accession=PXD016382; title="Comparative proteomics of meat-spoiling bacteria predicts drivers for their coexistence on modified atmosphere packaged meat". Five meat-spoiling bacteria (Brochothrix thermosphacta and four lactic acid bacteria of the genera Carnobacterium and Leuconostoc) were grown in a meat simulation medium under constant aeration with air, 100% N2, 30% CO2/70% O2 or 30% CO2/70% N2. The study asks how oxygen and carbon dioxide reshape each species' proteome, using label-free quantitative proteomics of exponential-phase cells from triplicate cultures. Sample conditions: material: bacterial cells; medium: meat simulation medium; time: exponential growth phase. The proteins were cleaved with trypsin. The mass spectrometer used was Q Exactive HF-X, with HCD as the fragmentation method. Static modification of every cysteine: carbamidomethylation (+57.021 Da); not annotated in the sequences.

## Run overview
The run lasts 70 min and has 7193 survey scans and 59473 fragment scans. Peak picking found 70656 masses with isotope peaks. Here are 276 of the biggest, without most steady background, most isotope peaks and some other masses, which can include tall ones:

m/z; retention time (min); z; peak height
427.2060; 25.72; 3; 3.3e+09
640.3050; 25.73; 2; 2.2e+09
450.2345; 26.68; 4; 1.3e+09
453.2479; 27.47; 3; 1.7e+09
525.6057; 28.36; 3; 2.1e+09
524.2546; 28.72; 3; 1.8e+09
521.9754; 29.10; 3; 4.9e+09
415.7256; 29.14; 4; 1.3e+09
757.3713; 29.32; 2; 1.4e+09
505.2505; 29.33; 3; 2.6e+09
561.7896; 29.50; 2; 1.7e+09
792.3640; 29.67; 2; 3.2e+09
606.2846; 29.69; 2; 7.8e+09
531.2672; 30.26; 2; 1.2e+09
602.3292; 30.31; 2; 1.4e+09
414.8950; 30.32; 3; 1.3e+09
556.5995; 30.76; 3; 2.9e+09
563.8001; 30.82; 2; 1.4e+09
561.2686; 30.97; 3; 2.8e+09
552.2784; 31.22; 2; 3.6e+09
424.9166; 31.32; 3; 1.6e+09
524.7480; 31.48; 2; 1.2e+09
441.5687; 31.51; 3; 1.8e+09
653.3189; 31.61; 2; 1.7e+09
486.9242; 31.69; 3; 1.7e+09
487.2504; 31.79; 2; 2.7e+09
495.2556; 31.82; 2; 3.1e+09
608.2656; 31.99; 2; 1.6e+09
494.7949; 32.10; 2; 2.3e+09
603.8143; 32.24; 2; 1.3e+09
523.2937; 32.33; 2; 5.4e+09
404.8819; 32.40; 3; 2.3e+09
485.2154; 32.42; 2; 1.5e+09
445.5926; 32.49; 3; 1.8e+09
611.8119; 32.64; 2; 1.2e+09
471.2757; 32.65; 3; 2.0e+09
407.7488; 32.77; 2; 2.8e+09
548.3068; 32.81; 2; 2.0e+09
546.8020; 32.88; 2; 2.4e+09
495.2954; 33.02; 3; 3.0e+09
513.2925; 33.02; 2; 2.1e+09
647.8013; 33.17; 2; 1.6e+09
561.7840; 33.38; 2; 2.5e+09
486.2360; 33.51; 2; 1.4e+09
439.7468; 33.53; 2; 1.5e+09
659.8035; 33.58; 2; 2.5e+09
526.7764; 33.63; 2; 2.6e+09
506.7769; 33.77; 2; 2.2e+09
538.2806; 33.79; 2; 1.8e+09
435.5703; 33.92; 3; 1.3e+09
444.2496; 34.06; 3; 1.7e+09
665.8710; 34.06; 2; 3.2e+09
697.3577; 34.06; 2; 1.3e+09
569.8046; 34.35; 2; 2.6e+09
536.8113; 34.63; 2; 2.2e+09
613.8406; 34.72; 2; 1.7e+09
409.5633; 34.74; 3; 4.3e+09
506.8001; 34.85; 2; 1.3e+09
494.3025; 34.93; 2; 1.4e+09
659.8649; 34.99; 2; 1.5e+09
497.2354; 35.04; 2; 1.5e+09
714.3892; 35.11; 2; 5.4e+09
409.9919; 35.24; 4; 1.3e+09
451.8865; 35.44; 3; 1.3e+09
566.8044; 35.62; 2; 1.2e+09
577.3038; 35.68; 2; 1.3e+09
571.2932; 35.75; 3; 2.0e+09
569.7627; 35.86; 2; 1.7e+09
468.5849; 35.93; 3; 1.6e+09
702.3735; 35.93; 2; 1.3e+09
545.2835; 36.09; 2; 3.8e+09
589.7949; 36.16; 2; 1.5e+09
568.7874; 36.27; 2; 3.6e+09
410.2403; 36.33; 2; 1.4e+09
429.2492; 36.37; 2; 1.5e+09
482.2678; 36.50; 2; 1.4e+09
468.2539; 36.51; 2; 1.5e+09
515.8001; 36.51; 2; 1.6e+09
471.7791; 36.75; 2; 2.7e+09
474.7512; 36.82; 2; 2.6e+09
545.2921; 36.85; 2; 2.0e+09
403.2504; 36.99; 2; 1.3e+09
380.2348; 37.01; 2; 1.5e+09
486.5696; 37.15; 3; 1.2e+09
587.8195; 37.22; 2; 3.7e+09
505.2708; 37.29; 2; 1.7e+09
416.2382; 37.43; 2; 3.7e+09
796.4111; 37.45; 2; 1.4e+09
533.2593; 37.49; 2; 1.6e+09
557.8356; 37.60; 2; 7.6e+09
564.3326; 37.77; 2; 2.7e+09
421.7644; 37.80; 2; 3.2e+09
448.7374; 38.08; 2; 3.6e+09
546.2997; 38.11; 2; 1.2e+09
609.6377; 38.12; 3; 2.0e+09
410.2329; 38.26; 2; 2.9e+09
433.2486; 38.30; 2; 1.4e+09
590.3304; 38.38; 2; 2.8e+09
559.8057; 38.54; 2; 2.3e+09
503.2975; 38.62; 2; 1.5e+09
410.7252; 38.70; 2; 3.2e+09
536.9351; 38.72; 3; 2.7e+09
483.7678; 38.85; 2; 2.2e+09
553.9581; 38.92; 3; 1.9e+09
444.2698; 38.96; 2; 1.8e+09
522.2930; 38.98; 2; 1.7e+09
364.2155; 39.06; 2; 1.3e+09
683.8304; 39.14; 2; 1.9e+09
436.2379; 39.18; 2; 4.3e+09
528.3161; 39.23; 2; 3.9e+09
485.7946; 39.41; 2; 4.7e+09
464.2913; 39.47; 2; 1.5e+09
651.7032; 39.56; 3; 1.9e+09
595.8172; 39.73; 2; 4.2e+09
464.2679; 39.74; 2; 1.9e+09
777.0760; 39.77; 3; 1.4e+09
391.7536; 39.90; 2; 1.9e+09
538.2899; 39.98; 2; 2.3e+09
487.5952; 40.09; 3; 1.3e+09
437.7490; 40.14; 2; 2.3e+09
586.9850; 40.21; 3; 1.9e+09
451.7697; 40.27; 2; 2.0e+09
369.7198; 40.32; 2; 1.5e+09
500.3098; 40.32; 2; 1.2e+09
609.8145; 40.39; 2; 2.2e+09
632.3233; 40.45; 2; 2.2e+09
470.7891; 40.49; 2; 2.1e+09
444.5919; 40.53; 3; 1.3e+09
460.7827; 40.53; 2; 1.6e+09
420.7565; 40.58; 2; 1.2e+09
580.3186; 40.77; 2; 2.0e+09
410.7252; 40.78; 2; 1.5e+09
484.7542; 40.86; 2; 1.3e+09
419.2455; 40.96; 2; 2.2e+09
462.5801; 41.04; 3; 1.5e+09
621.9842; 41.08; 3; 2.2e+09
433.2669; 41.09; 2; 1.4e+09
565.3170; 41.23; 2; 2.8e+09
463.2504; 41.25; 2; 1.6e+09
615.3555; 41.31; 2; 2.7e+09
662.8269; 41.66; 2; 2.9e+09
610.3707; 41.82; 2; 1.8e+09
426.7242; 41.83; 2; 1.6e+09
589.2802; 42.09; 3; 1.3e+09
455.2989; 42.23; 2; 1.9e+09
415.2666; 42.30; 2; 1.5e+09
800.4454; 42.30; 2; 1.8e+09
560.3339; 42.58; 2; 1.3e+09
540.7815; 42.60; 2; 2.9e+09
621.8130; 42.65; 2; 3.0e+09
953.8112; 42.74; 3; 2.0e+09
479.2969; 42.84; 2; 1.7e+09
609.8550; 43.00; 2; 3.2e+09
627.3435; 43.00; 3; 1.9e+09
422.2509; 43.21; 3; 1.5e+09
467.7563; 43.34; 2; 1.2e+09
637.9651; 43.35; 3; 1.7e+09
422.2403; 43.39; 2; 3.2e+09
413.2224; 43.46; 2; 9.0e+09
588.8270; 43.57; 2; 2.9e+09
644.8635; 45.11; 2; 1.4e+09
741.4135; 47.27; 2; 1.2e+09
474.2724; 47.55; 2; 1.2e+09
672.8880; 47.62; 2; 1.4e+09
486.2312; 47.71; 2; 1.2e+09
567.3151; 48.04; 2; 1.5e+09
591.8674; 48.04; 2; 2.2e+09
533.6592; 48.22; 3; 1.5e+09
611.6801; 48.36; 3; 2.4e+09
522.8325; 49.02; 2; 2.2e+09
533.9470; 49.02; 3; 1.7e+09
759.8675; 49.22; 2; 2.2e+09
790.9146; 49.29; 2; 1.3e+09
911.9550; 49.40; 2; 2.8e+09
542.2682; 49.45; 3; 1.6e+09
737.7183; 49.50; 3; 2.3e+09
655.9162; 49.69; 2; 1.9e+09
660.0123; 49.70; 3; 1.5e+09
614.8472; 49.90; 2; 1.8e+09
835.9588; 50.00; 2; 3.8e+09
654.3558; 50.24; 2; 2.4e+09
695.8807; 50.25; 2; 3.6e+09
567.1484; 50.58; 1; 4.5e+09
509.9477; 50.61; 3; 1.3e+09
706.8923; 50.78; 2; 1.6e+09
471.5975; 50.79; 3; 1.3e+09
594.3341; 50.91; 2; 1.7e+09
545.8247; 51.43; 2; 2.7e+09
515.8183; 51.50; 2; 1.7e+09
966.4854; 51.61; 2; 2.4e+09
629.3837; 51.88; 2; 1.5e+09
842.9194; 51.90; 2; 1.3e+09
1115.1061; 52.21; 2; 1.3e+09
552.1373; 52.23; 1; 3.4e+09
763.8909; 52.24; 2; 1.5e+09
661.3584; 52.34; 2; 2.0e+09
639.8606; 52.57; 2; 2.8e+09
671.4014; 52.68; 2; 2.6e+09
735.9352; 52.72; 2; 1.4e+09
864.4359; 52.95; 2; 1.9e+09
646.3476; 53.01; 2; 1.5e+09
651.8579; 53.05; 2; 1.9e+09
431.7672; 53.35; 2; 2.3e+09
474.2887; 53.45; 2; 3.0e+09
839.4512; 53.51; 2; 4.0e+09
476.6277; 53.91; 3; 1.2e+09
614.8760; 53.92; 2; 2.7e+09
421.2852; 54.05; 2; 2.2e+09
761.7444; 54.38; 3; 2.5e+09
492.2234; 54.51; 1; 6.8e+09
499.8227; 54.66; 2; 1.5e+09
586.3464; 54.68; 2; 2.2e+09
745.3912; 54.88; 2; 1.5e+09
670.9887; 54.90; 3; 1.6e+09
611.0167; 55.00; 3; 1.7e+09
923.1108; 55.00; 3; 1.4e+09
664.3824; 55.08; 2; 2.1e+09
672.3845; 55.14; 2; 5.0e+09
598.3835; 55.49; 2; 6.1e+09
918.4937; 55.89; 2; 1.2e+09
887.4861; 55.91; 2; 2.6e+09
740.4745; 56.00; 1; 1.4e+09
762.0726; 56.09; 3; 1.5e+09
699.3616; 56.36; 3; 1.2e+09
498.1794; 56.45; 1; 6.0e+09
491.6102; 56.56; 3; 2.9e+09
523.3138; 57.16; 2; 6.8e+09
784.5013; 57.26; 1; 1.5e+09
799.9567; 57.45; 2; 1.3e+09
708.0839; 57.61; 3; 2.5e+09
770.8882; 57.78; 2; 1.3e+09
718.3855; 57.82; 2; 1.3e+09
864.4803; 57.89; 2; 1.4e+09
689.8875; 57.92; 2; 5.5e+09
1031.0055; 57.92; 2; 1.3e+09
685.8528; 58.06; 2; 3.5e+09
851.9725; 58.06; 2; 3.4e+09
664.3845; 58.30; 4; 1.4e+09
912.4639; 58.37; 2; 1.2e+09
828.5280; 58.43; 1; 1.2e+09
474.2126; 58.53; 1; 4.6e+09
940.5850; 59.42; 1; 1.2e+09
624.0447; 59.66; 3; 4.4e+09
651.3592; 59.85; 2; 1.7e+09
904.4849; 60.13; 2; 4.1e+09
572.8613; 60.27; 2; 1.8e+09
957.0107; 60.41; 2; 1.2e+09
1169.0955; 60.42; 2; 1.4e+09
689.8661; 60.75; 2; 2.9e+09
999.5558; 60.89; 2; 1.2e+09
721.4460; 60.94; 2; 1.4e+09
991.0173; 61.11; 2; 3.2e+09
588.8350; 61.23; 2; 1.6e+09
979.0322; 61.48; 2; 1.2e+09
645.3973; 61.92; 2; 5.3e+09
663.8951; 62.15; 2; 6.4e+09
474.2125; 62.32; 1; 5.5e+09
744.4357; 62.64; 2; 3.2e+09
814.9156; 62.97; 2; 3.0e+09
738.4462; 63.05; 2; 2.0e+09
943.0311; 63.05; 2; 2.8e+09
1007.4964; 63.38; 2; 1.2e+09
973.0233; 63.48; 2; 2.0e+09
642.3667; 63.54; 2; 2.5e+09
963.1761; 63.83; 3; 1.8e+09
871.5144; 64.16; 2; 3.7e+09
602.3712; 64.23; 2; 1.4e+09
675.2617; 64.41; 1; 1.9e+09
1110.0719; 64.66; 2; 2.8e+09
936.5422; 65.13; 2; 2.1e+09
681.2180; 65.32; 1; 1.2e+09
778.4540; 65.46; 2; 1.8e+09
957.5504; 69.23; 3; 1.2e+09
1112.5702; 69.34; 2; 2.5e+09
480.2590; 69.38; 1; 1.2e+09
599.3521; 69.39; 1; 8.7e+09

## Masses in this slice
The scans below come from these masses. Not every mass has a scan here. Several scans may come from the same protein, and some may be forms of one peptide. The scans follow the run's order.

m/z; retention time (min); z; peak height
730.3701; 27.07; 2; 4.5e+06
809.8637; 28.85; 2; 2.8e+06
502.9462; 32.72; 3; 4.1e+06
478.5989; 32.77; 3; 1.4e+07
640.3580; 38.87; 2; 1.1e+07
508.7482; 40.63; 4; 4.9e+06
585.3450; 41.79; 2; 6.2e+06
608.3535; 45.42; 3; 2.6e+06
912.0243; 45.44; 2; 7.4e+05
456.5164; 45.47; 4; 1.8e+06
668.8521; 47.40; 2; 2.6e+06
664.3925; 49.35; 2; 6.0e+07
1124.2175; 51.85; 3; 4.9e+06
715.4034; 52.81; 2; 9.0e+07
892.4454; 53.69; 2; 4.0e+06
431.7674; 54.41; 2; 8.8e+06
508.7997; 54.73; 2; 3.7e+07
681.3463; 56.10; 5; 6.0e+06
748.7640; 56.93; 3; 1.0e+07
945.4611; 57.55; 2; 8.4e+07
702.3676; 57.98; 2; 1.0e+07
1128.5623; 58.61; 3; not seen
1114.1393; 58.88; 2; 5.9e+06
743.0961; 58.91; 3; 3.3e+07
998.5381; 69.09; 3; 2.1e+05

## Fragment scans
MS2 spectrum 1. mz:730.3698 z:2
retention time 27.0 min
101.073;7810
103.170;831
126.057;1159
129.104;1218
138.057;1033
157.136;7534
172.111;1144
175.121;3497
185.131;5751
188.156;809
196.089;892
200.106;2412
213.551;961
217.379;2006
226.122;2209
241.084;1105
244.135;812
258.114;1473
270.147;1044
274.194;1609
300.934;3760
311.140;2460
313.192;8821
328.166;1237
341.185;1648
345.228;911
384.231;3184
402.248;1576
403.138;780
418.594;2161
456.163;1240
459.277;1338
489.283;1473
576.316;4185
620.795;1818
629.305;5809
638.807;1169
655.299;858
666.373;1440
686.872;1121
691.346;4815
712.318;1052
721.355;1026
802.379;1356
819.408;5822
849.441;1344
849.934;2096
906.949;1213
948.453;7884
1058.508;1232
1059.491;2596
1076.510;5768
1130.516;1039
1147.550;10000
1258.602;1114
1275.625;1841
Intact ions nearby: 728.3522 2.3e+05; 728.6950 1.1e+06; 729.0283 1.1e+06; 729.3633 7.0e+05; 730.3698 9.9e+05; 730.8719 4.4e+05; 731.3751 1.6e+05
Fragment matches: 101.073 -> imm Q, 157.136 -> a2, 172.111 -> int(QA-CO), 175.121 -> y1, 185.131 -> b2, 200.106 -> int(QA), 258.114 -> int(QE), 274.194 -> y2, 313.192 -> b3, 328.166 -> int(QAQ), 345.228 -> y3, 384.231 -> b4, 402.248 -> y4, 489.283 -> y5, 576.316 -> y6, 629.305 -> y12-H2O++, 691.346 -> y7, 802.379 -> y8-NH3, 819.408 -> y8, 948.453 -> y9, 1059.491 -> y10-NH3, 1076.510 -> y10, 1130.516 -> y11-NH3, 1147.550 -> y11, 1275.625 -> y12
Best candidate: AIQAQEQDSSGAVR
How sure: confident
Close rivals: none in contention
Source protein: Phosphate-binding protein (CKN69_00375, A0A5F0N5T7)

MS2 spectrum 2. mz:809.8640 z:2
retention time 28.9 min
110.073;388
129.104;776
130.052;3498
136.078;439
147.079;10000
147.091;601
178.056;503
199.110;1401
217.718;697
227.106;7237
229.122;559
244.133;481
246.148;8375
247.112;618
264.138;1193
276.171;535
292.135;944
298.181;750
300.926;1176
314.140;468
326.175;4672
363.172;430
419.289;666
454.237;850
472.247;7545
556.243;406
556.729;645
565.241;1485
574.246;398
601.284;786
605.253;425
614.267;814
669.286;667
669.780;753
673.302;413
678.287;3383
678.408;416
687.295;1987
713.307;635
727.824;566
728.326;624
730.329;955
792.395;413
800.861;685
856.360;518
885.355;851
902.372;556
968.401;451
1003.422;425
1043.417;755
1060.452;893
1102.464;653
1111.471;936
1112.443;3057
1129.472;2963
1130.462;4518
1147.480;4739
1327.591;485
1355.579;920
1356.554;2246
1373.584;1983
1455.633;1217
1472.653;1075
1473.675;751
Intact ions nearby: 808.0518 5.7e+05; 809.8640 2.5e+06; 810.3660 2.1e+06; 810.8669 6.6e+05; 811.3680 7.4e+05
Fragment matches: 110.073 -> imm H, 130.052 -> y1-NH3, 136.078 -> imm Y, 147.079 -> y1, 199.110 -> int(PE-CO), 227.106 -> int(PE), 229.122 -> y2-NH3, 246.148 -> y2, 264.138 -> a2, 292.135 -> b2, 314.140 -> int(SPE), 326.175 -> int(PEV), 363.172 -> b3, 454.237 -> y4-H2O, 472.247 -> y4, 565.241 -> b11-H2O++, 574.246 -> b11++, 601.284 -> b5, 614.267 -> b12-NH3++, 678.287 -> b13-H2O++, 687.295 -> b13++, 713.307 -> b6-NH3, 727.824 -> b14-H2O++, 728.326 -> b14-NH3++, 730.329 -> b6, 800.861 -> prec-H2O++, 885.355 -> b8-NH3, 902.372 -> b8, 1003.422 -> b9, 1043.417 -> b10-NH3, 1060.452 -> b10, 1129.472 -> b11-H2O, 1130.462 -> b11-NH3, 1147.480 -> b11, 1327.591 -> y13, 1355.579 -> b13-H2O, 1356.554 -> b13-NH3, 1373.584 -> b13, 1455.633 -> b14-NH3, 1472.653 -> b14
Best candidate: QYATHEGDTGSPEVQ
How sure: confident
Close rivals: none in contention
Source protein: Small ribosomal subunit protein uS15 (rpsO, A0A2R8A0S9)

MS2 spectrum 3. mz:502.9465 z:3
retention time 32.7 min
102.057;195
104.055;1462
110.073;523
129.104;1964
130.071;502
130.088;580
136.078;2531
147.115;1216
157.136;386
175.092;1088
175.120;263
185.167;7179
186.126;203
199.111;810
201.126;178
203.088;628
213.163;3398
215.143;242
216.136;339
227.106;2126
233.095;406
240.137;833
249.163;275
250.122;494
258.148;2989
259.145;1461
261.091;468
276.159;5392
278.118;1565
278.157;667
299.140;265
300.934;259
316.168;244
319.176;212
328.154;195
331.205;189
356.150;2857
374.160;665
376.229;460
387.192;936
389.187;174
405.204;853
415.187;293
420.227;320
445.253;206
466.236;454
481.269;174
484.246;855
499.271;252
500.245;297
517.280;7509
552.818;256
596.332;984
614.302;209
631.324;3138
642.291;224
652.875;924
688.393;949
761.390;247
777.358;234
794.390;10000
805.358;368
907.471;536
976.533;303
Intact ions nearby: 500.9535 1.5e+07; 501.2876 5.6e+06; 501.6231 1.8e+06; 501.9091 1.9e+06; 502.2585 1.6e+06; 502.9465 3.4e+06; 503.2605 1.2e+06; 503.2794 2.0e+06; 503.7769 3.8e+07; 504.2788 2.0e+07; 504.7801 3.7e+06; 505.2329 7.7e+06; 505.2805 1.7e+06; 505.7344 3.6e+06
Fragment matches: 102.057 -> imm E, 104.055 -> imm M, 129.104 -> y1-H2O, 130.088 -> y1-NH3, 147.115 -> y1, 175.092 -> a2, 203.088 -> b2, 278.157 -> y2, 552.818 -> y9++, 596.332 -> y10++, 652.875 -> y11++, 688.393 -> y12++, 976.533 -> y8
Best candidate: MAISKEDKNVIMK
How sure: probable
Close rivals: none in contention
Source protein: Small ribosomal subunit protein uS15 (rpsO, A0A2R8A0S9)

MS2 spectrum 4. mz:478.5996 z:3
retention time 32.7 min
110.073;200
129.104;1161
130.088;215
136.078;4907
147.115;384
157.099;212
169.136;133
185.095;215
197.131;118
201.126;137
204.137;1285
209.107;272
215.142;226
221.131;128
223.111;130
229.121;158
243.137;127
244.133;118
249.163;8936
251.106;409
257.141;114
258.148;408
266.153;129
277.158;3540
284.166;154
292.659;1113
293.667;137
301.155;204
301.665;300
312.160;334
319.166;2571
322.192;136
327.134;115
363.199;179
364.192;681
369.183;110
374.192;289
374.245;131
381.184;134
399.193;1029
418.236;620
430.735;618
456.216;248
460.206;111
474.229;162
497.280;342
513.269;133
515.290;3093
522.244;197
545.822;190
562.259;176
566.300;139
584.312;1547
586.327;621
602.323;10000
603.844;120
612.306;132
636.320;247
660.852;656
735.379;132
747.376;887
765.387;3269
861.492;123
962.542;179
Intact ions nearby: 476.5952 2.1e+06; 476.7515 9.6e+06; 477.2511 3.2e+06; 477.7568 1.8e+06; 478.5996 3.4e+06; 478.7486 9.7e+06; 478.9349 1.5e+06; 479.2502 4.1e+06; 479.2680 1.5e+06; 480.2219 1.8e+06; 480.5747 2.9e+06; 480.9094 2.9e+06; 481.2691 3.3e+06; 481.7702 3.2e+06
Fragment matches: 129.104 -> y1-H2O, 130.088 -> y1-NH3, 147.115 -> y1, 201.126 -> a2, 229.121 -> b2, 293.667 -> y5++, 374.245 -> y3, 545.822 -> y9++, 586.327 -> y5, 660.852 -> y11++, 861.492 -> y7, 962.542 -> y8
Best candidate: IDDKTFKPDNIK
How sure: probable
Close rivals: none in contention
Source protein: DUF4352 domain-containing protein (CKN69_01020, A0A5F0MHQ3)

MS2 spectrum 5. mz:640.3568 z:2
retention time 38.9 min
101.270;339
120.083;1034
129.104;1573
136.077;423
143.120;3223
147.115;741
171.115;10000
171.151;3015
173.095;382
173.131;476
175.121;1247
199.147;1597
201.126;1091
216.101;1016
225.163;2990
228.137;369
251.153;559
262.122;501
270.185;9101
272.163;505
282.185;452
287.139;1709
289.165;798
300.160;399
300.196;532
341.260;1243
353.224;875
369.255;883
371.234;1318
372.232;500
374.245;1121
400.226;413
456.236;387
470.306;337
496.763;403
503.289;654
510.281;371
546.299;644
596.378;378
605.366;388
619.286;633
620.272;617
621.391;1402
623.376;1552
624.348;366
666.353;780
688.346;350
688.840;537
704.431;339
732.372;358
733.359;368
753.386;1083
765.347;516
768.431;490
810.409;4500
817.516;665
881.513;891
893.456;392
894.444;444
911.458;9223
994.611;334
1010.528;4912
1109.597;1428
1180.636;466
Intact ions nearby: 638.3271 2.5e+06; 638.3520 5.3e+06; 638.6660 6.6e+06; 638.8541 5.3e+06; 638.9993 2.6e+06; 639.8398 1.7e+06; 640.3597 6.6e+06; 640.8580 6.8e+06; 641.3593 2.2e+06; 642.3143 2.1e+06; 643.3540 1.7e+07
Fragment matches: 129.104 -> y1-H2O, 136.077 -> imm Y, 143.120 -> a2, 147.115 -> y1, 171.115 -> b2, 171.151 -> int(VV-CO), 173.131 -> int(VT-CO), 199.147 -> int(VV), 201.126 -> int(VT), 228.137 -> int(NI), 270.185 -> b3, 282.185 -> int(VVT-H2O), 300.196 -> int(VVT), 341.260 -> a4, 369.255 -> b4, 371.234 -> int(AVVT), 374.245 -> y3, 456.236 -> y8++, 470.306 -> b5, 496.763 -> y9-H2O++, 503.289 -> y4, 546.299 -> y10-H2O++, 666.353 -> y5, 753.386 -> y6, 810.409 -> y7, 893.456 -> y8-H2O, 911.458 -> y8, 1010.528 -> y9, 1109.597 -> y10, 1180.636 -> y11
Best candidate: VAVVTGSYENIK
How sure: confident
Close rivals: none in contention
Source protein: 2-C-methyl-D-erythritol 4-phosphate cytidylyltransferase (ispD, A0A7Z8CZU1)
Probable second peptide in the scan: TNAILM(ox)PHVIR, charge 2, m/z 640.87; its peaks: 175.121 -> y1, 216.101 -> b2, 287.139 -> b3, 400.226 -> b4, 621.391 -> y5, 768.431 -> y6, 881.513 -> y7

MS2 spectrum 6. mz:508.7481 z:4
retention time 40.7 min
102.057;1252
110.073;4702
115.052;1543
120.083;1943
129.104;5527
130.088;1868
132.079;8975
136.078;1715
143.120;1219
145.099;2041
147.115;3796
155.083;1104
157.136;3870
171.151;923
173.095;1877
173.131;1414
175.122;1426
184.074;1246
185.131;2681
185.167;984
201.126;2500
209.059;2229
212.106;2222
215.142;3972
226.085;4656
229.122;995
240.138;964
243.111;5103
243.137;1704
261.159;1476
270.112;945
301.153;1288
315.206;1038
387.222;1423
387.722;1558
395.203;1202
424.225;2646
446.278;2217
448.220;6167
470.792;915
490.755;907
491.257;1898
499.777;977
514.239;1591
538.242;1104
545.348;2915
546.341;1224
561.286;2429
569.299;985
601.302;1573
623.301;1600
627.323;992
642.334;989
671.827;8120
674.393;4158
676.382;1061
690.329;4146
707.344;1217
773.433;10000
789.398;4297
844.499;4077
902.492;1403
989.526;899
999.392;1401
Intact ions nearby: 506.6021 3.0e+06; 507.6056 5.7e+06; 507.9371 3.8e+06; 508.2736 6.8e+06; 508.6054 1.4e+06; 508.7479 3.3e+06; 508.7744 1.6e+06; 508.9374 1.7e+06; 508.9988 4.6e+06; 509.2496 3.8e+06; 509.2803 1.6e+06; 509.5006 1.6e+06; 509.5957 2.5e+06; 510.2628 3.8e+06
Fragment matches: 102.057 -> imm E, 110.073 -> imm H, 120.083 -> imm F, 129.104 -> y1-H2O, 130.088 -> y1-NH3, 136.078 -> imm Y, 147.115 -> y1, 215.142 -> a2, 243.137 -> b2, 261.159 -> y3, 395.203 -> y7++, 424.225 -> y4, 561.286 -> y5, 623.301 -> b6-H2O, 671.827 -> b13++, 690.329 -> y6, 789.398 -> y7, 902.492 -> y8, 989.526 -> y9
Best candidate: IEGFHGTDDASLVEHYGGK
How sure: probable
Close rivals: none in contention
Source protein: 2-C-methyl-D-erythritol 4-phosphate cytidylyltransferase (ispD, A0A7Z8CZU1)

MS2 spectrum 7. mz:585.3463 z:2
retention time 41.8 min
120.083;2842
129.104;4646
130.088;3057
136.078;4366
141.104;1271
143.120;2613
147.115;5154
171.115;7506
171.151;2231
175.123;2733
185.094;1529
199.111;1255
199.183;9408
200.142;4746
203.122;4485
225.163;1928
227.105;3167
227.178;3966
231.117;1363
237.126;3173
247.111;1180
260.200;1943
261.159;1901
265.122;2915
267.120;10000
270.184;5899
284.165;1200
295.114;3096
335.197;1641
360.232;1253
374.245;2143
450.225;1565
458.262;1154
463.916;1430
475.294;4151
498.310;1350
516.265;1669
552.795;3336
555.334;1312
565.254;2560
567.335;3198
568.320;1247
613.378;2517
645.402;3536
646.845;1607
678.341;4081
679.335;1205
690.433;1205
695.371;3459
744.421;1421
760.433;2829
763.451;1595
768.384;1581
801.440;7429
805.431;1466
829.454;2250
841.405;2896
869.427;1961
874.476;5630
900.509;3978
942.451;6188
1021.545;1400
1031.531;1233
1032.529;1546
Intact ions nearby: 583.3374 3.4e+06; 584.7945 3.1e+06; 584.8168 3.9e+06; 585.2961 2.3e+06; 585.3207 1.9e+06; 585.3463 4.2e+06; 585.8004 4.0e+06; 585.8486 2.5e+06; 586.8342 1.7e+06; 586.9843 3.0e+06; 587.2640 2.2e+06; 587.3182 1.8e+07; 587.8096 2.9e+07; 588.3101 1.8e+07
Fragment matches: 129.104 -> y1-H2O, 130.088 -> y1-NH3, 143.120 -> a2, 147.115 -> y1, 171.115 -> b2, 261.159 -> y2, 270.184 -> b3, 360.232 -> y3, 613.378 -> y6, 744.421 -> y7, 801.440 -> y8, 900.509 -> y9
Best candidate: VAVVGMGPVVNK
How sure: confident
Close rivals: none in contention
Source protein: Phosphate-binding protein (CKN69_00375, A0A5F0N5T7)

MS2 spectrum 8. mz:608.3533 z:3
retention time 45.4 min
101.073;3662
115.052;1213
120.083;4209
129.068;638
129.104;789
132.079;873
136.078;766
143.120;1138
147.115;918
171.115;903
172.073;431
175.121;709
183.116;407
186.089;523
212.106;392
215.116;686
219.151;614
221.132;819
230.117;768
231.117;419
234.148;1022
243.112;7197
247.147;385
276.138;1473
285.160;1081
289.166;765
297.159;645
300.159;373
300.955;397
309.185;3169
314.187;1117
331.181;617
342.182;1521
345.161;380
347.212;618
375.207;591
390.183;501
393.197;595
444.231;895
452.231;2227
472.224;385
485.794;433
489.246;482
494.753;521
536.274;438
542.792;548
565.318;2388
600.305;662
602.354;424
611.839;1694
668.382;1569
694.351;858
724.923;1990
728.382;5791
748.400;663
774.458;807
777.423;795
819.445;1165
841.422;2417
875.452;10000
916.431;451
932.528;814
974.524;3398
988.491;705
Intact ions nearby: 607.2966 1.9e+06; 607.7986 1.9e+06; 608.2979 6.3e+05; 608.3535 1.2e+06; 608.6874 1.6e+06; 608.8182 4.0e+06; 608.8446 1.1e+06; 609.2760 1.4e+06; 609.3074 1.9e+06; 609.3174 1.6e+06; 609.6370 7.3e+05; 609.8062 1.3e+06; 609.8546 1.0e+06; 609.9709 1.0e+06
Fragment matches: 101.073 -> a2, 120.083 -> imm F, 129.068 -> b2, 129.104 -> y1-H2O, 147.115 -> y1, 234.148 -> y2, 276.138 -> b3, 347.212 -> a4, 375.207 -> b4, 485.794 -> y9++, 602.354 -> prec-H2O+++, 611.839 -> y11++, 668.382 -> y12++, 724.923 -> y13++, 774.458 -> y14++
Best candidate: AGFVLIHDGARPLIESK
How sure: confident
Close rivals: none in contention
Source protein: 2-C-methyl-D-erythritol 4-phosphate cytidylyltransferase (ispD, A0A7Z8CZU1)
Probable second peptide in the scan: NGLLASLNSTAR, charge 2, m/z 608.85; its peaks: 172.073 -> b2, 175.121 -> y1, 285.160 -> b3, 748.400 -> y7, 819.445 -> y8, 932.528 -> y9

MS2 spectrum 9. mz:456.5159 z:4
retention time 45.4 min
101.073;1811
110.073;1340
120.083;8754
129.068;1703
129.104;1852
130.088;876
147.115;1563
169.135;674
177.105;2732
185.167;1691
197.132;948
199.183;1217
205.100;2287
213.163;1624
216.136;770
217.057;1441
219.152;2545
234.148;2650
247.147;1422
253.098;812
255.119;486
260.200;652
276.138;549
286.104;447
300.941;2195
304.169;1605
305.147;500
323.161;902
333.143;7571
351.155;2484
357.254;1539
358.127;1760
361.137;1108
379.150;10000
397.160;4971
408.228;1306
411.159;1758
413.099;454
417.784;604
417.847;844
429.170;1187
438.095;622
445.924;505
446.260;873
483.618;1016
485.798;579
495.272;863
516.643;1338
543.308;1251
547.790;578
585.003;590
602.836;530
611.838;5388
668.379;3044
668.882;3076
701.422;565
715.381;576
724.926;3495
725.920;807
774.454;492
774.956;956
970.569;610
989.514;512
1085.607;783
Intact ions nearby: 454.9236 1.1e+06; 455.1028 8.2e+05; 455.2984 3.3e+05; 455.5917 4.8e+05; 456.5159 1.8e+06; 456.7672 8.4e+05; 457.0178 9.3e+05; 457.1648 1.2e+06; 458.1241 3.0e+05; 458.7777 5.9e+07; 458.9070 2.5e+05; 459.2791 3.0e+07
The same neutral mass as scan 8, in a different charge state and at about the same time. The peaks in common include scan 8's b3, y1, y2, y9++, y11++, y12++, y13++ and y14++.
Fragment matches: 101.073 -> a2, 110.073 -> imm H, 120.083 -> imm F, 129.068 -> b2, 129.104 -> y1-H2O, 130.088 -> y1-NH3, 147.115 -> y1, 216.136 -> y2-H2O, 234.148 -> y2, 276.138 -> b3, 304.169 -> int(GFV), 408.228 -> y11+++, 445.924 -> y12+++, 483.618 -> y13+++, 485.798 -> y9++, 516.643 -> y14+++, 543.308 -> y10++, 602.836 -> y11-H2O++, 611.838 -> y11++, 668.379 -> y12++, 668.882 -> y12++ M+1, 724.926 -> y13++, 774.454 -> y14++, 1085.607 -> y10
Best candidate: AGFVLIHDGARPLIESK
How sure: confident
Close rivals: none in contention
Source protein: 2-C-methyl-D-erythritol 4-phosphate cytidylyltransferase (ispD, A0A7Z8CZU1)

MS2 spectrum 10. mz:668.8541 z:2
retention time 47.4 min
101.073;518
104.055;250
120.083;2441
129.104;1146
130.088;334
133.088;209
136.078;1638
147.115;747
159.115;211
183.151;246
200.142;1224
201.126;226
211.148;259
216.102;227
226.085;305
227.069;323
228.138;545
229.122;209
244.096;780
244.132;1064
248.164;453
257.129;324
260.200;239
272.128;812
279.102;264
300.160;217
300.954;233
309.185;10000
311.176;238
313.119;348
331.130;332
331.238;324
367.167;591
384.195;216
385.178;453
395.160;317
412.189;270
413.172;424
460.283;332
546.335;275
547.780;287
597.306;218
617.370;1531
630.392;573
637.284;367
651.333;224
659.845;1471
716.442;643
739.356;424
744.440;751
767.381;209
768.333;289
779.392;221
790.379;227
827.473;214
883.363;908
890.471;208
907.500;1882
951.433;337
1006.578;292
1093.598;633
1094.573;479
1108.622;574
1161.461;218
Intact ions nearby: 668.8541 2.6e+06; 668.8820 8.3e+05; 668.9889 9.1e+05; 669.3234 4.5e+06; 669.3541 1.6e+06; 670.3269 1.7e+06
Fragment matches: 101.073 -> a1, 129.104 -> y1-H2O, 130.088 -> y1-NH3, 136.078 -> imm Y, 147.115 -> y1, 216.102 -> a2, 226.085 -> b2-H2O, 227.069 -> b2-NH3, 244.096 -> b2, 260.200 -> y2, 300.160 -> int(GLE), 313.119 -> b3-H2O, 331.130 -> b3, 331.238 -> y3, 412.189 -> b4-H2O, 413.172 -> b4-NH3, 460.283 -> y4, 630.392 -> y6, 659.845 -> prec-H2O++, 744.440 -> y7, 890.471 -> y8-NH3, 907.500 -> y8, 1006.578 -> y9, 1093.598 -> y10
Best candidate: QDSVYNGLEALK
How sure: probable
Close rivals: none in contention
Source protein: 2-C-methyl-D-erythritol 4-phosphate cytidylyltransferase (ispD, A0A7Z8CZU1)

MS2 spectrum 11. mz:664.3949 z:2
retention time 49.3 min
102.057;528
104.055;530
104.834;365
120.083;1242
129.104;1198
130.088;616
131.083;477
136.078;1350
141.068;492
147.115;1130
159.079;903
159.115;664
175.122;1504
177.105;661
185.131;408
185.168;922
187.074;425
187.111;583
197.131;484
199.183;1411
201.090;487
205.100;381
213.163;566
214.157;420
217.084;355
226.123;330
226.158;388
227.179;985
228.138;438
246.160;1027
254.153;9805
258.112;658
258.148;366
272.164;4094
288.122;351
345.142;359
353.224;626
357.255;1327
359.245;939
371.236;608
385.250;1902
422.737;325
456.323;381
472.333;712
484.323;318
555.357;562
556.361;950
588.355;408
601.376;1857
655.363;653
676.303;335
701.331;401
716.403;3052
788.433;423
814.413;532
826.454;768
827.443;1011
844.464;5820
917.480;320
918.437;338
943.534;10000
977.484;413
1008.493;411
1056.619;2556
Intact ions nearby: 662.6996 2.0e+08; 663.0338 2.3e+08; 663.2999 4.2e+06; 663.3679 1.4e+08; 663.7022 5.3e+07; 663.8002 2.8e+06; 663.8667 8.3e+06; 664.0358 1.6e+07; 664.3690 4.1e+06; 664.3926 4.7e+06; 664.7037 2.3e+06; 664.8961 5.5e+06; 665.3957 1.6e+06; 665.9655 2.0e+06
Fragment matches: 102.057 -> imm E, 131.083 -> a2, 141.068 -> b2-H2O, 159.079 -> b2, 175.122 -> y1, 185.131 -> int(IA), 185.168 -> int(IV-CO), 199.183 -> int(LI-CO), 213.163 -> int(IV), 227.179 -> int(LI), 228.138 -> int(VQ), 246.160 -> y2, 254.153 -> b3-H2O, 272.164 -> b3, 357.255 -> a4, 359.245 -> y3, 385.250 -> b4, 422.737 -> y7++, 456.323 -> a5, 472.333 -> y4, 484.323 -> b5, 601.376 -> y5, 716.403 -> y6, 826.454 -> y7-H2O, 827.443 -> y7-NH3, 844.464 -> y7, 943.534 -> y8, 1056.619 -> y9
Best candidate: GTLIVQDEIIAR
How sure: confident
Close rivals: none in contention
Source protein: YceD family protein (MX635_06500, A0AAW8RB00)

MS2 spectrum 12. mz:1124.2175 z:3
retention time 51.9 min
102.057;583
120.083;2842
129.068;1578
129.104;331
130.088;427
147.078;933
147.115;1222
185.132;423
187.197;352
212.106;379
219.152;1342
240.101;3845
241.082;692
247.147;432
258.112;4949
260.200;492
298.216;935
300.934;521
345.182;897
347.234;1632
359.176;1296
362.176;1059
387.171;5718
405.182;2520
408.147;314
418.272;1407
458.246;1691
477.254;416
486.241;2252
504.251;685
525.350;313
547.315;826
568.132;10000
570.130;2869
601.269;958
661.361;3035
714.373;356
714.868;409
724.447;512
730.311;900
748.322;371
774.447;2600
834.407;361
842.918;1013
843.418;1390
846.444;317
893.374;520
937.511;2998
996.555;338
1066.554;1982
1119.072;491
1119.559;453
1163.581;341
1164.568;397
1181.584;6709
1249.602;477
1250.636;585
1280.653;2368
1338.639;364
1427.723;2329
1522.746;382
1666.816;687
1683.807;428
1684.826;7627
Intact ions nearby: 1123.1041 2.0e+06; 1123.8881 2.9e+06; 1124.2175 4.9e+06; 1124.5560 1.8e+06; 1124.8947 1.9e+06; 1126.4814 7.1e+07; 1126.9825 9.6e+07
Fragment matches: none made
Best candidate: unassigned

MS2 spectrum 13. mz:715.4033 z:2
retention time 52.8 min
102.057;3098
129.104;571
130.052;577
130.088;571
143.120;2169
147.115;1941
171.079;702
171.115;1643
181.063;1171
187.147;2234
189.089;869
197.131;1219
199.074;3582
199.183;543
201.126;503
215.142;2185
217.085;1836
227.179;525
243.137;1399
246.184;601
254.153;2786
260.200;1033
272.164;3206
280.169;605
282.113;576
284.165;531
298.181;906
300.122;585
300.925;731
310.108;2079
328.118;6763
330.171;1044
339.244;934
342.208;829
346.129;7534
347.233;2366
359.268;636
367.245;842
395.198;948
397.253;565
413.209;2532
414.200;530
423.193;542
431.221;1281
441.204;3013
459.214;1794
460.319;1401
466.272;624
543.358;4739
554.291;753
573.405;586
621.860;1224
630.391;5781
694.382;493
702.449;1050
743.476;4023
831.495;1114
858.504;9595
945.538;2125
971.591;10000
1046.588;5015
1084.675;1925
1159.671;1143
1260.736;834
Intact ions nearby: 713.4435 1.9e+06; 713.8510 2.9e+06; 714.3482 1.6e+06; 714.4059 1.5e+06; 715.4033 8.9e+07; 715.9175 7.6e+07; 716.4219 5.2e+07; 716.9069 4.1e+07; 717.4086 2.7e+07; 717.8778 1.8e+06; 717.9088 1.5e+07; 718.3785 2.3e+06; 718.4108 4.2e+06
Fragment matches: 102.057 -> a1, 129.104 -> y1-H2O, 130.088 -> y1-NH3, 147.115 -> y1, 189.089 -> a2, 197.131 -> int(PV), 199.074 -> b2-H2O, 199.183 -> int(IL-CO), 201.126 -> int(IS), 215.142 -> int(EI-CO), 217.085 -> b2, 227.179 -> int(IL), 243.137 -> int(EI), 246.184 -> y2, 280.169 -> int(ISP-H2O), 284.165 -> int(SPV), 298.181 -> int(ISP), 328.118 -> b3-H2O, 330.171 -> int(SEI), 342.208 -> int(ILD), 346.129 -> b3, 347.233 -> y3, 397.253 -> int(ISPV), 413.209 -> int(DISP), 431.221 -> a4, 441.204 -> b4-H2O, 459.214 -> b4, 543.358 -> y5, 554.291 -> b5-H2O, 630.391 -> y6, 743.476 -> y7, 858.504 -> y8, 971.591 -> y9, 1084.675 -> y10
Best candidate: ESEILDISPVTVK
How sure: confident
Close rivals: none in contention
Source protein: YceD family protein (MX635_06500, A0AAW8RB00)
Probable second peptide in the scan: GLTLTNEEITVLK, charge 2, m/z 715.92; its peaks: 171.115 -> b2, 260.200 -> y2, 272.164 -> b3, 359.268 -> y3, 460.319 -> y4, 573.405 -> y5, 702.449 -> y6, 831.495 -> y7, 945.538 -> y8, 1046.588 -> y9, 1159.671 -> y10

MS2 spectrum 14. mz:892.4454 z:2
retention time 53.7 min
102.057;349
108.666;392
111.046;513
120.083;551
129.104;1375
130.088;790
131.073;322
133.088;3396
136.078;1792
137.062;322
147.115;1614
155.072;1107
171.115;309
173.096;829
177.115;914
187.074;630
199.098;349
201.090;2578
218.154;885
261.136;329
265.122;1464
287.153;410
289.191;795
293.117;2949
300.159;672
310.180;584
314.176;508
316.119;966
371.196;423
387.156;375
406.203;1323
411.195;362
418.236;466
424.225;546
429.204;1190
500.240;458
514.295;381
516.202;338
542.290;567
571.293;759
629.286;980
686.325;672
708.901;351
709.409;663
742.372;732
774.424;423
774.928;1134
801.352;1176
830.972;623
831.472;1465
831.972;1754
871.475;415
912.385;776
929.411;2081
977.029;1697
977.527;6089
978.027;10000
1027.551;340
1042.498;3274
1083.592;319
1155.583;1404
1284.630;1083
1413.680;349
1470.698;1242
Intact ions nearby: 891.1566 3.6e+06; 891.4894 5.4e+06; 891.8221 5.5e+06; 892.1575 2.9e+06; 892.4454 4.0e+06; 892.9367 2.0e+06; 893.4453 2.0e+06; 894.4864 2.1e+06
Fragment matches: 102.057 -> imm E, 120.083 -> imm F, 129.104 -> y1-H2O, 130.088 -> y1-NH3, 136.078 -> imm Y, 147.115 -> y1, 173.096 -> a2, 201.090 -> b2, 300.159 -> int(EIG), 310.180 -> y2, 314.176 -> b3, 316.119 -> int(GEE), 371.196 -> b4, 424.225 -> y3, 429.204 -> int(EIGE), 500.240 -> b5, 571.293 -> y4, 629.286 -> b6, 686.325 -> y5, 742.372 -> b7, 801.352 -> y6, 912.385 -> y7-NH3, 929.411 -> y7, 1042.498 -> y8, 1155.583 -> y9, 1284.630 -> y10, 1413.680 -> y11, 1470.698 -> y12
Best candidate: AEIGEEIIQDDFNYK
How sure: probable
Close rivals: none in contention
Source protein: DUF4352 domain-containing protein (CKN69_01020, A0A5F0MHQ3)

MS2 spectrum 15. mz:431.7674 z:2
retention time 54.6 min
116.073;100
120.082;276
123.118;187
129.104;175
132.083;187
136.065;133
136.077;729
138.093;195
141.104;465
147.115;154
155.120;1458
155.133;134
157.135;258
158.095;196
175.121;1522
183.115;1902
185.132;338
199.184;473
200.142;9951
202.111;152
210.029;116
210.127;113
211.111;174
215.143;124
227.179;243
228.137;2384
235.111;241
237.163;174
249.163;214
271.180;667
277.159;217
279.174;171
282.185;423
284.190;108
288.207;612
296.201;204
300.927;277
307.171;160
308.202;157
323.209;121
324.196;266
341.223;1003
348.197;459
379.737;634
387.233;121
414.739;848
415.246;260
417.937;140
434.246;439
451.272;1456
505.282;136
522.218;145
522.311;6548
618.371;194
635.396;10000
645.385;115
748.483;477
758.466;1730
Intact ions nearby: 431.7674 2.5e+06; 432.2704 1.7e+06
Fragment matches: 136.077 -> imm Y, 157.135 -> int(LA-CO), 158.095 -> y1-NH3, 175.121 -> y1, 185.132 -> int(LA), 199.184 -> int(LL-CO), 200.142 -> a2, 210.127 -> b2-H2O, 211.111 -> b2-NH3, 227.179 -> int(LL), 228.137 -> b2, 235.111 -> int(AY), 249.163 -> int(YL-CO), 271.180 -> y2-NH3, 277.159 -> int(YL), 288.207 -> y2, 323.209 -> b3-H2O, 324.196 -> b3-NH3, 341.223 -> b3, 348.197 -> int(LAY), 434.246 -> y3-NH3, 451.272 -> y3, 505.282 -> y4-NH3, 522.311 -> y4, 618.371 -> y5-NH3, 635.396 -> y5, 748.483 -> y6
Best candidate: NLLAYLR
How sure: confident
Close rivals: none in contention
Source protein: Small ribosomal subunit protein uS15 (rpsO, A0A2R8A0S9)

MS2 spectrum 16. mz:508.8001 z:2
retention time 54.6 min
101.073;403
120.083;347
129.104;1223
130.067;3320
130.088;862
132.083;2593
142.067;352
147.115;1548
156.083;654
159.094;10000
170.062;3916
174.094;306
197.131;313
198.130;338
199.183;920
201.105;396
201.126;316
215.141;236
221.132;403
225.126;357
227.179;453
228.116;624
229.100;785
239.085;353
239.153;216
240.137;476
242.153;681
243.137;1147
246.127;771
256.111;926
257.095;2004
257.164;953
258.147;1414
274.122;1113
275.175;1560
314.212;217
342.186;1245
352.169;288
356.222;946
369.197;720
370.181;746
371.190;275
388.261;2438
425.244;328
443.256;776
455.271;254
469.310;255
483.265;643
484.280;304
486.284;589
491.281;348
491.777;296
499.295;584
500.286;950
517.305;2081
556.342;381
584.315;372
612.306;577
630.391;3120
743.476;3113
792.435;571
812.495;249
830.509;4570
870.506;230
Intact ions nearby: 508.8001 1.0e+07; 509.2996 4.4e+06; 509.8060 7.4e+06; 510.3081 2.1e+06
Fragment matches: 101.073 -> imm Q, 129.104 -> y1-H2O, 130.088 -> y1-NH3, 147.115 -> y1, 159.094 -> imm W, 199.183 -> int(LL-CO), 201.126 -> int(SL), 215.141 -> int(LE-CO), 225.126 -> int(LE-H2O), 227.179 -> int(LL), 242.153 -> int(LQ), 243.137 -> int(LE), 246.127 -> a2, 256.111 -> b2-H2O, 257.164 -> y2-H2O, 258.147 -> y2-NH3, 274.122 -> b2, 275.175 -> y2, 314.212 -> int(SLL), 356.222 -> int(LLE), 369.197 -> b3-H2O, 388.261 -> y3, 443.256 -> int(SLLE), 469.310 -> int(LLEL), 484.280 -> int(LELQ), 499.295 -> y4-H2O, 517.305 -> y4, 630.391 -> y5, 743.476 -> y6, 812.495 -> y7-H2O, 830.509 -> y7
Best candidate: WSLLELQK
How sure: probable
Close rivals: WSLIELQK [unlikely]
Source protein: YceD family protein (MX635_06500, A0AAW8RB00)

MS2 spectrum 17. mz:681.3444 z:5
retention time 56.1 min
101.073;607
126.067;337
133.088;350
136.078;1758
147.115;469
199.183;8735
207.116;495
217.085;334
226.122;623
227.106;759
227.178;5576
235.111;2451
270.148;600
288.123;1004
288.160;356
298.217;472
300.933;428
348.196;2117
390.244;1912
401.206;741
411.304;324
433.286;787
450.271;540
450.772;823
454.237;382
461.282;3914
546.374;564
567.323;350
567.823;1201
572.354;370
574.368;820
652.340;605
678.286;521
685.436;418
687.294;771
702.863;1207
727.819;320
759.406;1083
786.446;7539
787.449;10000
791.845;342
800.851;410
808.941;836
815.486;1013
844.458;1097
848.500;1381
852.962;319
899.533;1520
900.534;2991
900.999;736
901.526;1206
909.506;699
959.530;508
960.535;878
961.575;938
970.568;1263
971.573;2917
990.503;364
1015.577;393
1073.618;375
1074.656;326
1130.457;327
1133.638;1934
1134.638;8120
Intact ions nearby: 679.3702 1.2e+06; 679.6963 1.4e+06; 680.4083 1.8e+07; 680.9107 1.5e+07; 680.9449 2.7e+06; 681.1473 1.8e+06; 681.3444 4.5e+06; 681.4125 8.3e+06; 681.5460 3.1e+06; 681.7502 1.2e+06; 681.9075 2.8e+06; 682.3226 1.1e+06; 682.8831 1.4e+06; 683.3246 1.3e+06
Fragment matches: 101.073 -> a1, 136.078 -> imm Y, 652.340 -> y11++, 678.286 -> b13-H2O++, 687.294 -> b13++, 702.863 -> y12++, 727.819 -> b14-H2O++, 759.406 -> y13++, 791.845 -> b15-H2O++, 800.851 -> b15++, 808.941 -> y14++, 844.458 -> y15++, 900.999 -> y16++, 990.503 -> y8, 1130.457 -> b11-NH3
Best candidate: QYATHEGDTGSPEVQIAVLTAEINHLNEHAR at M+2
How sure: likely
Close rivals: QYATHEGDTGSPEVQ(deam)IAVLTAEINHLNEHAR at M+1 [unlikely]
Source protein: Small ribosomal subunit protein uS15 (rpsO, A0A2R8A0S9)

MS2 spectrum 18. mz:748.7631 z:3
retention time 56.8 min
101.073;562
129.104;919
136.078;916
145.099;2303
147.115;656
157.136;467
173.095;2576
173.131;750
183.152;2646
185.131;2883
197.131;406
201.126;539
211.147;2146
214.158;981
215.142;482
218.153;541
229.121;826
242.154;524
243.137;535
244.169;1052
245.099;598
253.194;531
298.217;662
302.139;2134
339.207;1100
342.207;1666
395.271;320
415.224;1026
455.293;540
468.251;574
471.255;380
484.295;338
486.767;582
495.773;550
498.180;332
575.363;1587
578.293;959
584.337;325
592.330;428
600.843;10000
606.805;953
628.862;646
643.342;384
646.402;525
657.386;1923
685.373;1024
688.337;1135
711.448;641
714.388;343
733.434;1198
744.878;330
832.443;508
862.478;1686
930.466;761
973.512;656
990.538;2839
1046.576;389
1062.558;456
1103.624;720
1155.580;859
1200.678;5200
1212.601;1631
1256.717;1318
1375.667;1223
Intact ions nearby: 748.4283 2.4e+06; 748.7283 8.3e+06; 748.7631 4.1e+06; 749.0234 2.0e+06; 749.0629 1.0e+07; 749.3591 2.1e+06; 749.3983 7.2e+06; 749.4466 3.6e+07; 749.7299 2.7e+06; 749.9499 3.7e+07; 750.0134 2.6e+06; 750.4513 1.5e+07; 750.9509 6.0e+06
Fragment matches: 129.104 -> y1-H2O, 136.078 -> imm Y, 147.115 -> y1, 173.131 -> a2, 201.126 -> b2, 244.169 -> y2, 711.448 -> b7, 862.478 -> y7, 1062.558 -> y9
Best candidate: SLKPVSVPM(ox)LIEANELYVPK at M+1
How sure: possible
Close rivals: none in contention
Source protein: YceD family protein (MX635_06500, A0AAW8RB00), if the peptide is right

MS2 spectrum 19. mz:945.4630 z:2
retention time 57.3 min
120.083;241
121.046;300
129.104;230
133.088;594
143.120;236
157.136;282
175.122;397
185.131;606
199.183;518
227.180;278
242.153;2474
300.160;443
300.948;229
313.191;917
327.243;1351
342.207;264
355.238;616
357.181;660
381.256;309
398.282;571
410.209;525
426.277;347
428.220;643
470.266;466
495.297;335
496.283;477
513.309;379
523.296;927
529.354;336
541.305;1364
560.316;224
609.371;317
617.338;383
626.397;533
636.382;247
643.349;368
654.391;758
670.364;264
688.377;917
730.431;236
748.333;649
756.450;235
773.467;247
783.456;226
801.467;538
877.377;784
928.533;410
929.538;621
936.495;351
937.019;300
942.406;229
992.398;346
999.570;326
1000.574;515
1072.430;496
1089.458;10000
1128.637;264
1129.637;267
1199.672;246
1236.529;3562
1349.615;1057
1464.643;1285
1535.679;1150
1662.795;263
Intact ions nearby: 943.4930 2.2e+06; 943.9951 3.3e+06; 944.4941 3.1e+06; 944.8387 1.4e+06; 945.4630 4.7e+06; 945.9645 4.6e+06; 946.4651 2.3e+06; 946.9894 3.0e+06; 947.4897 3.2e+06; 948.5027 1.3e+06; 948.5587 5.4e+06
Fragment matches: 120.083 -> imm F, 157.136 -> a2, 185.131 -> b2, 242.153 -> b3, 300.160 -> int(LAD), 313.191 -> int(AGLA), 327.243 -> a4, 355.238 -> b4, 357.181 -> int(GLAD), 398.282 -> a5, 426.277 -> b5, 513.309 -> a6, 523.296 -> b6-H2O, 541.305 -> b6, 626.397 -> a7, 636.382 -> b7-H2O, 654.391 -> b7, 748.333 -> y6, 773.467 -> a8, 783.456 -> b8-H2O, 801.467 -> b8, 877.377 -> y7, 992.398 -> y8, 1072.430 -> y9-NH3, 1089.458 -> y9, 1236.529 -> y10, 1349.615 -> y11, 1464.643 -> y12, 1535.679 -> y13
Best candidate: LAGLADLFPDESRDNQE
How sure: confident
Close rivals: none in contention
Source protein: YceD family protein (MX635_06500, A0AAW8RB00)

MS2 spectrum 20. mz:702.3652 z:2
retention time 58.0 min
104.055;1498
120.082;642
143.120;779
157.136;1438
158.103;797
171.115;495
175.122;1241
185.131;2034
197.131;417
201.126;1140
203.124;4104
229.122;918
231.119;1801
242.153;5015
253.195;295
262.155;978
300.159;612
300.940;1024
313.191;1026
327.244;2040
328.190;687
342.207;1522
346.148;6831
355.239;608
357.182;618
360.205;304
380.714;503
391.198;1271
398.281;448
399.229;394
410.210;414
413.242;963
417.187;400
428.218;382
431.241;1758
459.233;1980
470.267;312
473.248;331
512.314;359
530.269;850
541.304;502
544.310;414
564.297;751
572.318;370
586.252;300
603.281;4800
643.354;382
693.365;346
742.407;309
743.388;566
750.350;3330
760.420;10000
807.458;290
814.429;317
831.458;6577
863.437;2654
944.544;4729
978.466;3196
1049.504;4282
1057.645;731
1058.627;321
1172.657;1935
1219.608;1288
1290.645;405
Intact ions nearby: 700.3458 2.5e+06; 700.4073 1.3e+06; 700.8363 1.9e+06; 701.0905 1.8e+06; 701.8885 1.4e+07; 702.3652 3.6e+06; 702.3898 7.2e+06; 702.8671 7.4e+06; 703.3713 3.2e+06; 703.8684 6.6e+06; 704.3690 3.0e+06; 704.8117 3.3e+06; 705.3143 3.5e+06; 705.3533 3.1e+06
Compared with scan 19, the neutral mass is about 486.20 Da lighter. Shared peaks include that scan's b2, b3, b4 and b6. Shifted by that mass: that scan's y10 to 750.350 (y6 here), y11 to 863.437 (y7 here), y12 to 978.466 (y8 here), y13 to 1049.504 (y9 here).
Fragment matches: 120.082 -> imm F, 157.136 -> a2, 175.122 -> y1, 185.131 -> b2, 242.153 -> b3, 262.155 -> y2, 300.159 -> int(LAD), 313.191 -> int(AGLA), 327.244 -> a4, 355.239 -> b4, 357.182 -> int(GLAD), 391.198 -> y3, 413.242 -> int(LADL), 473.248 -> int(DLFP), 541.304 -> b6, 586.252 -> y5-NH3, 603.281 -> y5, 693.365 -> prec-H2O++, 750.350 -> y6, 863.437 -> y7, 978.466 -> y8, 1049.504 -> y9, 1219.608 -> y11, 1290.645 -> y12
Best candidate: LAGLADLFPDESR
How sure: probable
Close rivals: none in contention
Source protein: YceD family protein (MX635_06500, A0AAW8RB00)
Probable second peptide in the scan: MVDILAPVGFGQR, charge 2, m/z 701.89; its peaks: 231.119 -> b2, 346.148 -> b3, 360.205 -> y3, 459.233 -> b4, 564.297 -> y5, 572.318 -> b5, 643.354 -> b6, 760.420 -> y7, 831.458 -> y8, 944.544 -> y9, 1172.657 -> y11

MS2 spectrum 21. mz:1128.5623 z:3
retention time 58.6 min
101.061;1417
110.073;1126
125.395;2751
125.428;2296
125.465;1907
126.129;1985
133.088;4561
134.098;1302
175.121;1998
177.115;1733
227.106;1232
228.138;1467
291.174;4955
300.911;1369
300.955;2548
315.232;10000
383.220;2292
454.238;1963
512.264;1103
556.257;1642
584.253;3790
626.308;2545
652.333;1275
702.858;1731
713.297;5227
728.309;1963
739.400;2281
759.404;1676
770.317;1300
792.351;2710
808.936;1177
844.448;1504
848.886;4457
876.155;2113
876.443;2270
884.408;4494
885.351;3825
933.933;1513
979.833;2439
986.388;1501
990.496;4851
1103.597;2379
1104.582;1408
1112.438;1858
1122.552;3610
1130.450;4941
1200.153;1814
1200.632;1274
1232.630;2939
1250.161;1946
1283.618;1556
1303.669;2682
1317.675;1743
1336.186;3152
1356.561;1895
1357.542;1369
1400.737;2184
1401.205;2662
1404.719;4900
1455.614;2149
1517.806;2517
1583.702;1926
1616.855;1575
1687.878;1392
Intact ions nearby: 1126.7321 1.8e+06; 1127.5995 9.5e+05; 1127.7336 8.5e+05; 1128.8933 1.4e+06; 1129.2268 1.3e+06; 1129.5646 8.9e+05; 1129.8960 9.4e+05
Fragment matches: 110.073 -> imm H, 175.121 -> y1, 227.106 -> int(PE), 228.138 -> int(VQ), 383.220 -> y3, 454.238 -> int(PEVQ), 512.264 -> y4, 556.257 -> a5, 584.253 -> b5, 626.308 -> y5, 652.333 -> y11++, 702.858 -> y12++, 713.297 -> b6, 728.309 -> b14++, 739.400 -> y6, 759.404 -> y13++, 770.317 -> b7, 792.351 -> b15++, 808.936 -> y14++, 844.448 -> y15++, 848.886 -> b16++, 876.443 -> y7, 884.408 -> b17++, 885.351 -> b8, 933.933 -> b18++, 986.388 -> b9, 990.496 -> y8, 1103.597 -> y9, 1112.438 -> b11-H2O, 1122.552 -> prec-H2O+++, 1130.450 -> b11, 1232.630 -> y10, 1250.161 -> y23++, 1303.669 -> y11, 1336.186 -> y25++, 1356.561 -> b13, 1400.737 -> y26++, 1404.719 -> y12, 1455.614 -> b14, 1517.806 -> y13, 1583.702 -> b15, 1616.855 -> y14, 1687.878 -> y15
Best candidate: (pyro)-QYATHEGDTGSPEVQIAVLTAEINHLNEHAR
How sure: confident
Close rivals: none in contention
Source protein: Small ribosomal subunit protein uS15 (rpsO, A0A2R8A0S9)

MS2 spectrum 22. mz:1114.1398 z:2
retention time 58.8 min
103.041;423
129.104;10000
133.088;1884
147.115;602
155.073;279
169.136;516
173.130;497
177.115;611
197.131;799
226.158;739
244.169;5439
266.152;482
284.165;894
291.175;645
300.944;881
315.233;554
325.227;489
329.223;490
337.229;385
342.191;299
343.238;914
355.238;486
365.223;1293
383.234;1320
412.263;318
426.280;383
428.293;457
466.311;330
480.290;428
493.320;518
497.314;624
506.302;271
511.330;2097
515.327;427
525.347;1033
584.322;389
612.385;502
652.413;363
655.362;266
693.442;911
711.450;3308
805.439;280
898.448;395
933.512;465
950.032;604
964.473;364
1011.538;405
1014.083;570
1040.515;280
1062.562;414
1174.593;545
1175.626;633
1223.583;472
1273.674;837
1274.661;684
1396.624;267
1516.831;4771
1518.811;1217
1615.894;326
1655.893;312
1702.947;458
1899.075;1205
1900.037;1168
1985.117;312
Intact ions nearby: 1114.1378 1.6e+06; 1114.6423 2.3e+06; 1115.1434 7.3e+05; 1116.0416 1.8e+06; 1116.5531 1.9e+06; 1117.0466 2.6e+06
Fragment matches: 129.104 -> y1-H2O, 147.115 -> y1, 173.130 -> a2, 226.158 -> y2-H2O, 244.169 -> y2, 266.152 -> int(PVS-H2O), 284.165 -> int(PVS), 325.227 -> y3-H2O, 329.223 -> b3, 342.191 -> int(PML), 343.238 -> y3, 383.234 -> int(PVSV), 412.263 -> int(KPVS), 426.280 -> b4, 480.290 -> int(PVSVP), 506.302 -> y4, 525.347 -> b5, 584.322 -> int(PMLIE), 612.385 -> b6, 655.362 -> int(PMLIEA), 693.442 -> b7-H2O, 711.450 -> b7, 933.512 -> y8, 950.032 -> y17++, 1014.083 -> y18++, 1062.562 -> y9, 1516.831 -> y13, 1615.894 -> y14, 1702.947 -> y15, 1899.075 -> y17
Best candidate: SLKPVSVPMLIEANELYVPK
How sure: confident
Close rivals: none in contention
Source protein: YceD family protein (MX635_06500, A0AAW8RB00)

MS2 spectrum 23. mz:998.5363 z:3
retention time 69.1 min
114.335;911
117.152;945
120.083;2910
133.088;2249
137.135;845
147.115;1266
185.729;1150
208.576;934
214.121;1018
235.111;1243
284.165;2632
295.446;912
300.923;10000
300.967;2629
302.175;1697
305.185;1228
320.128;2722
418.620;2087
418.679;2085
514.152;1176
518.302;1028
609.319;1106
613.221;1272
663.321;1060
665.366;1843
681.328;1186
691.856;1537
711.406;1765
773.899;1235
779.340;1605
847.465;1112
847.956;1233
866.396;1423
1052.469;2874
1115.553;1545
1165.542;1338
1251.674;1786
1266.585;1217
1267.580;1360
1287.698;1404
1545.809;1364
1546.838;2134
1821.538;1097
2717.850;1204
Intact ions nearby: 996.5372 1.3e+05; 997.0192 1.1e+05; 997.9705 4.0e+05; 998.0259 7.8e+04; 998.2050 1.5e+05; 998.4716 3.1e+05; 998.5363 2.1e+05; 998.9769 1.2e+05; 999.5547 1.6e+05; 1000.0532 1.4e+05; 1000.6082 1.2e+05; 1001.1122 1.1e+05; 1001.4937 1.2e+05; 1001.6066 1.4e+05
Fragment matches: 120.083 -> imm F, 147.115 -> y1, 214.121 -> b2, 305.185 -> y3, 518.302 -> y5, 665.366 -> y6, 1251.674 -> y11
Best candidate: VNYLNIN(deam)QINPEQTVTCLLVFNVSAK at M+1
How sure: unlikely
Close rivals: VNYLN(deam)INQINPEQTVTCLLVFNVSAK at M+1 [unlikely]; VNYLNINQIN(deam)PEQTVTCLLVFNVSAK at M+1 [unlikely]; VNYLNINQINPEQTVTCLLVFNVSAK at M+2 [unlikely]
Source protein: DUF4352 domain-containing protein (CKN69_01020, A0A5F0MHQ3), if the peptide is right

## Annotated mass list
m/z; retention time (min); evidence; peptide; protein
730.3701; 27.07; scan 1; AIQAQEQDSSGAVR; Phosphate-binding protein (A0A5F0N5T7)
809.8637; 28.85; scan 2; QYATHEGDTGSPEVQ; rpsO
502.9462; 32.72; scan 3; MAISKEDKNVIMK; rpsO
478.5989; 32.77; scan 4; IDDKTFKPDNIK; DUF4352 domain-containing protein (A0A5F0MHQ3)
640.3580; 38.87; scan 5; VAVVTGSYENIK; ispD
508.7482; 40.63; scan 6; IEGFHGTDDASLVEHYGGK; ispD
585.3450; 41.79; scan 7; VAVVGMGPVVNK; Phosphate-binding protein (A0A5F0N5T7)
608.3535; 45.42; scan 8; AGFVLIHDGARPLIESK; ispD
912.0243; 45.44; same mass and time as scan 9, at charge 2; AGFVLIHDGARPLIESK; ispD
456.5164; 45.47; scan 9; AGFVLIHDGARPLIESK; ispD
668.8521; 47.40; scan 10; QDSVYNGLEALK; ispD
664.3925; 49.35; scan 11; GTLIVQDEIIAR; YceD family protein (A0AAW8RB00)
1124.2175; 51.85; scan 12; unknown; -
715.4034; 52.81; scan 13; ESEILDISPVTVK; YceD family protein (A0AAW8RB00)
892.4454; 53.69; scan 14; AEIGEEIIQDDFNYK; DUF4352 domain-containing protein (A0A5F0MHQ3)
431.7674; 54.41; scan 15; NLLAYLR; rpsO
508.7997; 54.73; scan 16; WSLLELQK; YceD family protein (A0AAW8RB00)
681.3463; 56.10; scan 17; QYATHEGDTGSPEVQIAVLTAEINHLNEHAR at M+2 (uncertain); rpsO
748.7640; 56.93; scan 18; SLKPVSVPM(ox)LIEANELYVPK at M+1 (uncertain); YceD family protein (A0AAW8RB00), if the peptide is right
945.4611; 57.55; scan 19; LAGLADLFPDESRDNQE; YceD family protein (A0AAW8RB00)
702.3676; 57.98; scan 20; LAGLADLFPDESR; YceD family protein (A0AAW8RB00)
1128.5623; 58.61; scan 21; (pyro)-QYATHEGDTGSPEVQIAVLTAEINHLNEHAR; rpsO
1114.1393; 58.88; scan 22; SLKPVSVPMLIEANELYVPK; YceD family protein (A0AAW8RB00)
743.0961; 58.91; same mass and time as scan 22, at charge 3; SLKPVSVPMLIEANELYVPK; YceD family protein (A0AAW8RB00)
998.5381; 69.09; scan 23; VNYLNIN(deam)QINPEQTVTCLLVFNVSAK at M+1 (only a guess); DUF4352 domain-containing protein (A0A5F0MHQ3), if the peptide is right

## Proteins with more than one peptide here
- Scans 1 and 7: 2 peptides of Phosphate-binding protein (CKN69_00375, A0A5F0N5T7). These scans cover residues 118-129 and 187-200 of its 299 residues.
- Scans 2, 3, 15, 17 and 21: 4 peptides of Small ribosomal subunit protein uS15 (rpsO, A0A2R8A0S9). These scans cover residues 1-44 and 65-71 of its 89 residues.
- Scans 4 and 14: 2 peptides of DUF4352 domain-containing protein (CKN69_01020, A0A5F0MHQ3). These scans cover residues 34-48 and 89-100 of its 154 residues. Scan 23 may belong here too.
- Scans 5, 6, 8, 9 and 10: 4 peptides of 2-C-methyl-D-erythritol 4-phosphate cytidylyltransferase (ispD, A0A7Z8CZU1). These scans cover residues 86-97, 100-116 and 181-211 of its 235 residues.
- Scans 11, 13, 16, 19, 20 and 22: 6 peptides of YceD family protein (MX635_06500, A0AAW8RB00). These scans cover residues 3-10, 32-56, 70-89 and 170-186 of its 186 residues. Scan 18 may belong here too.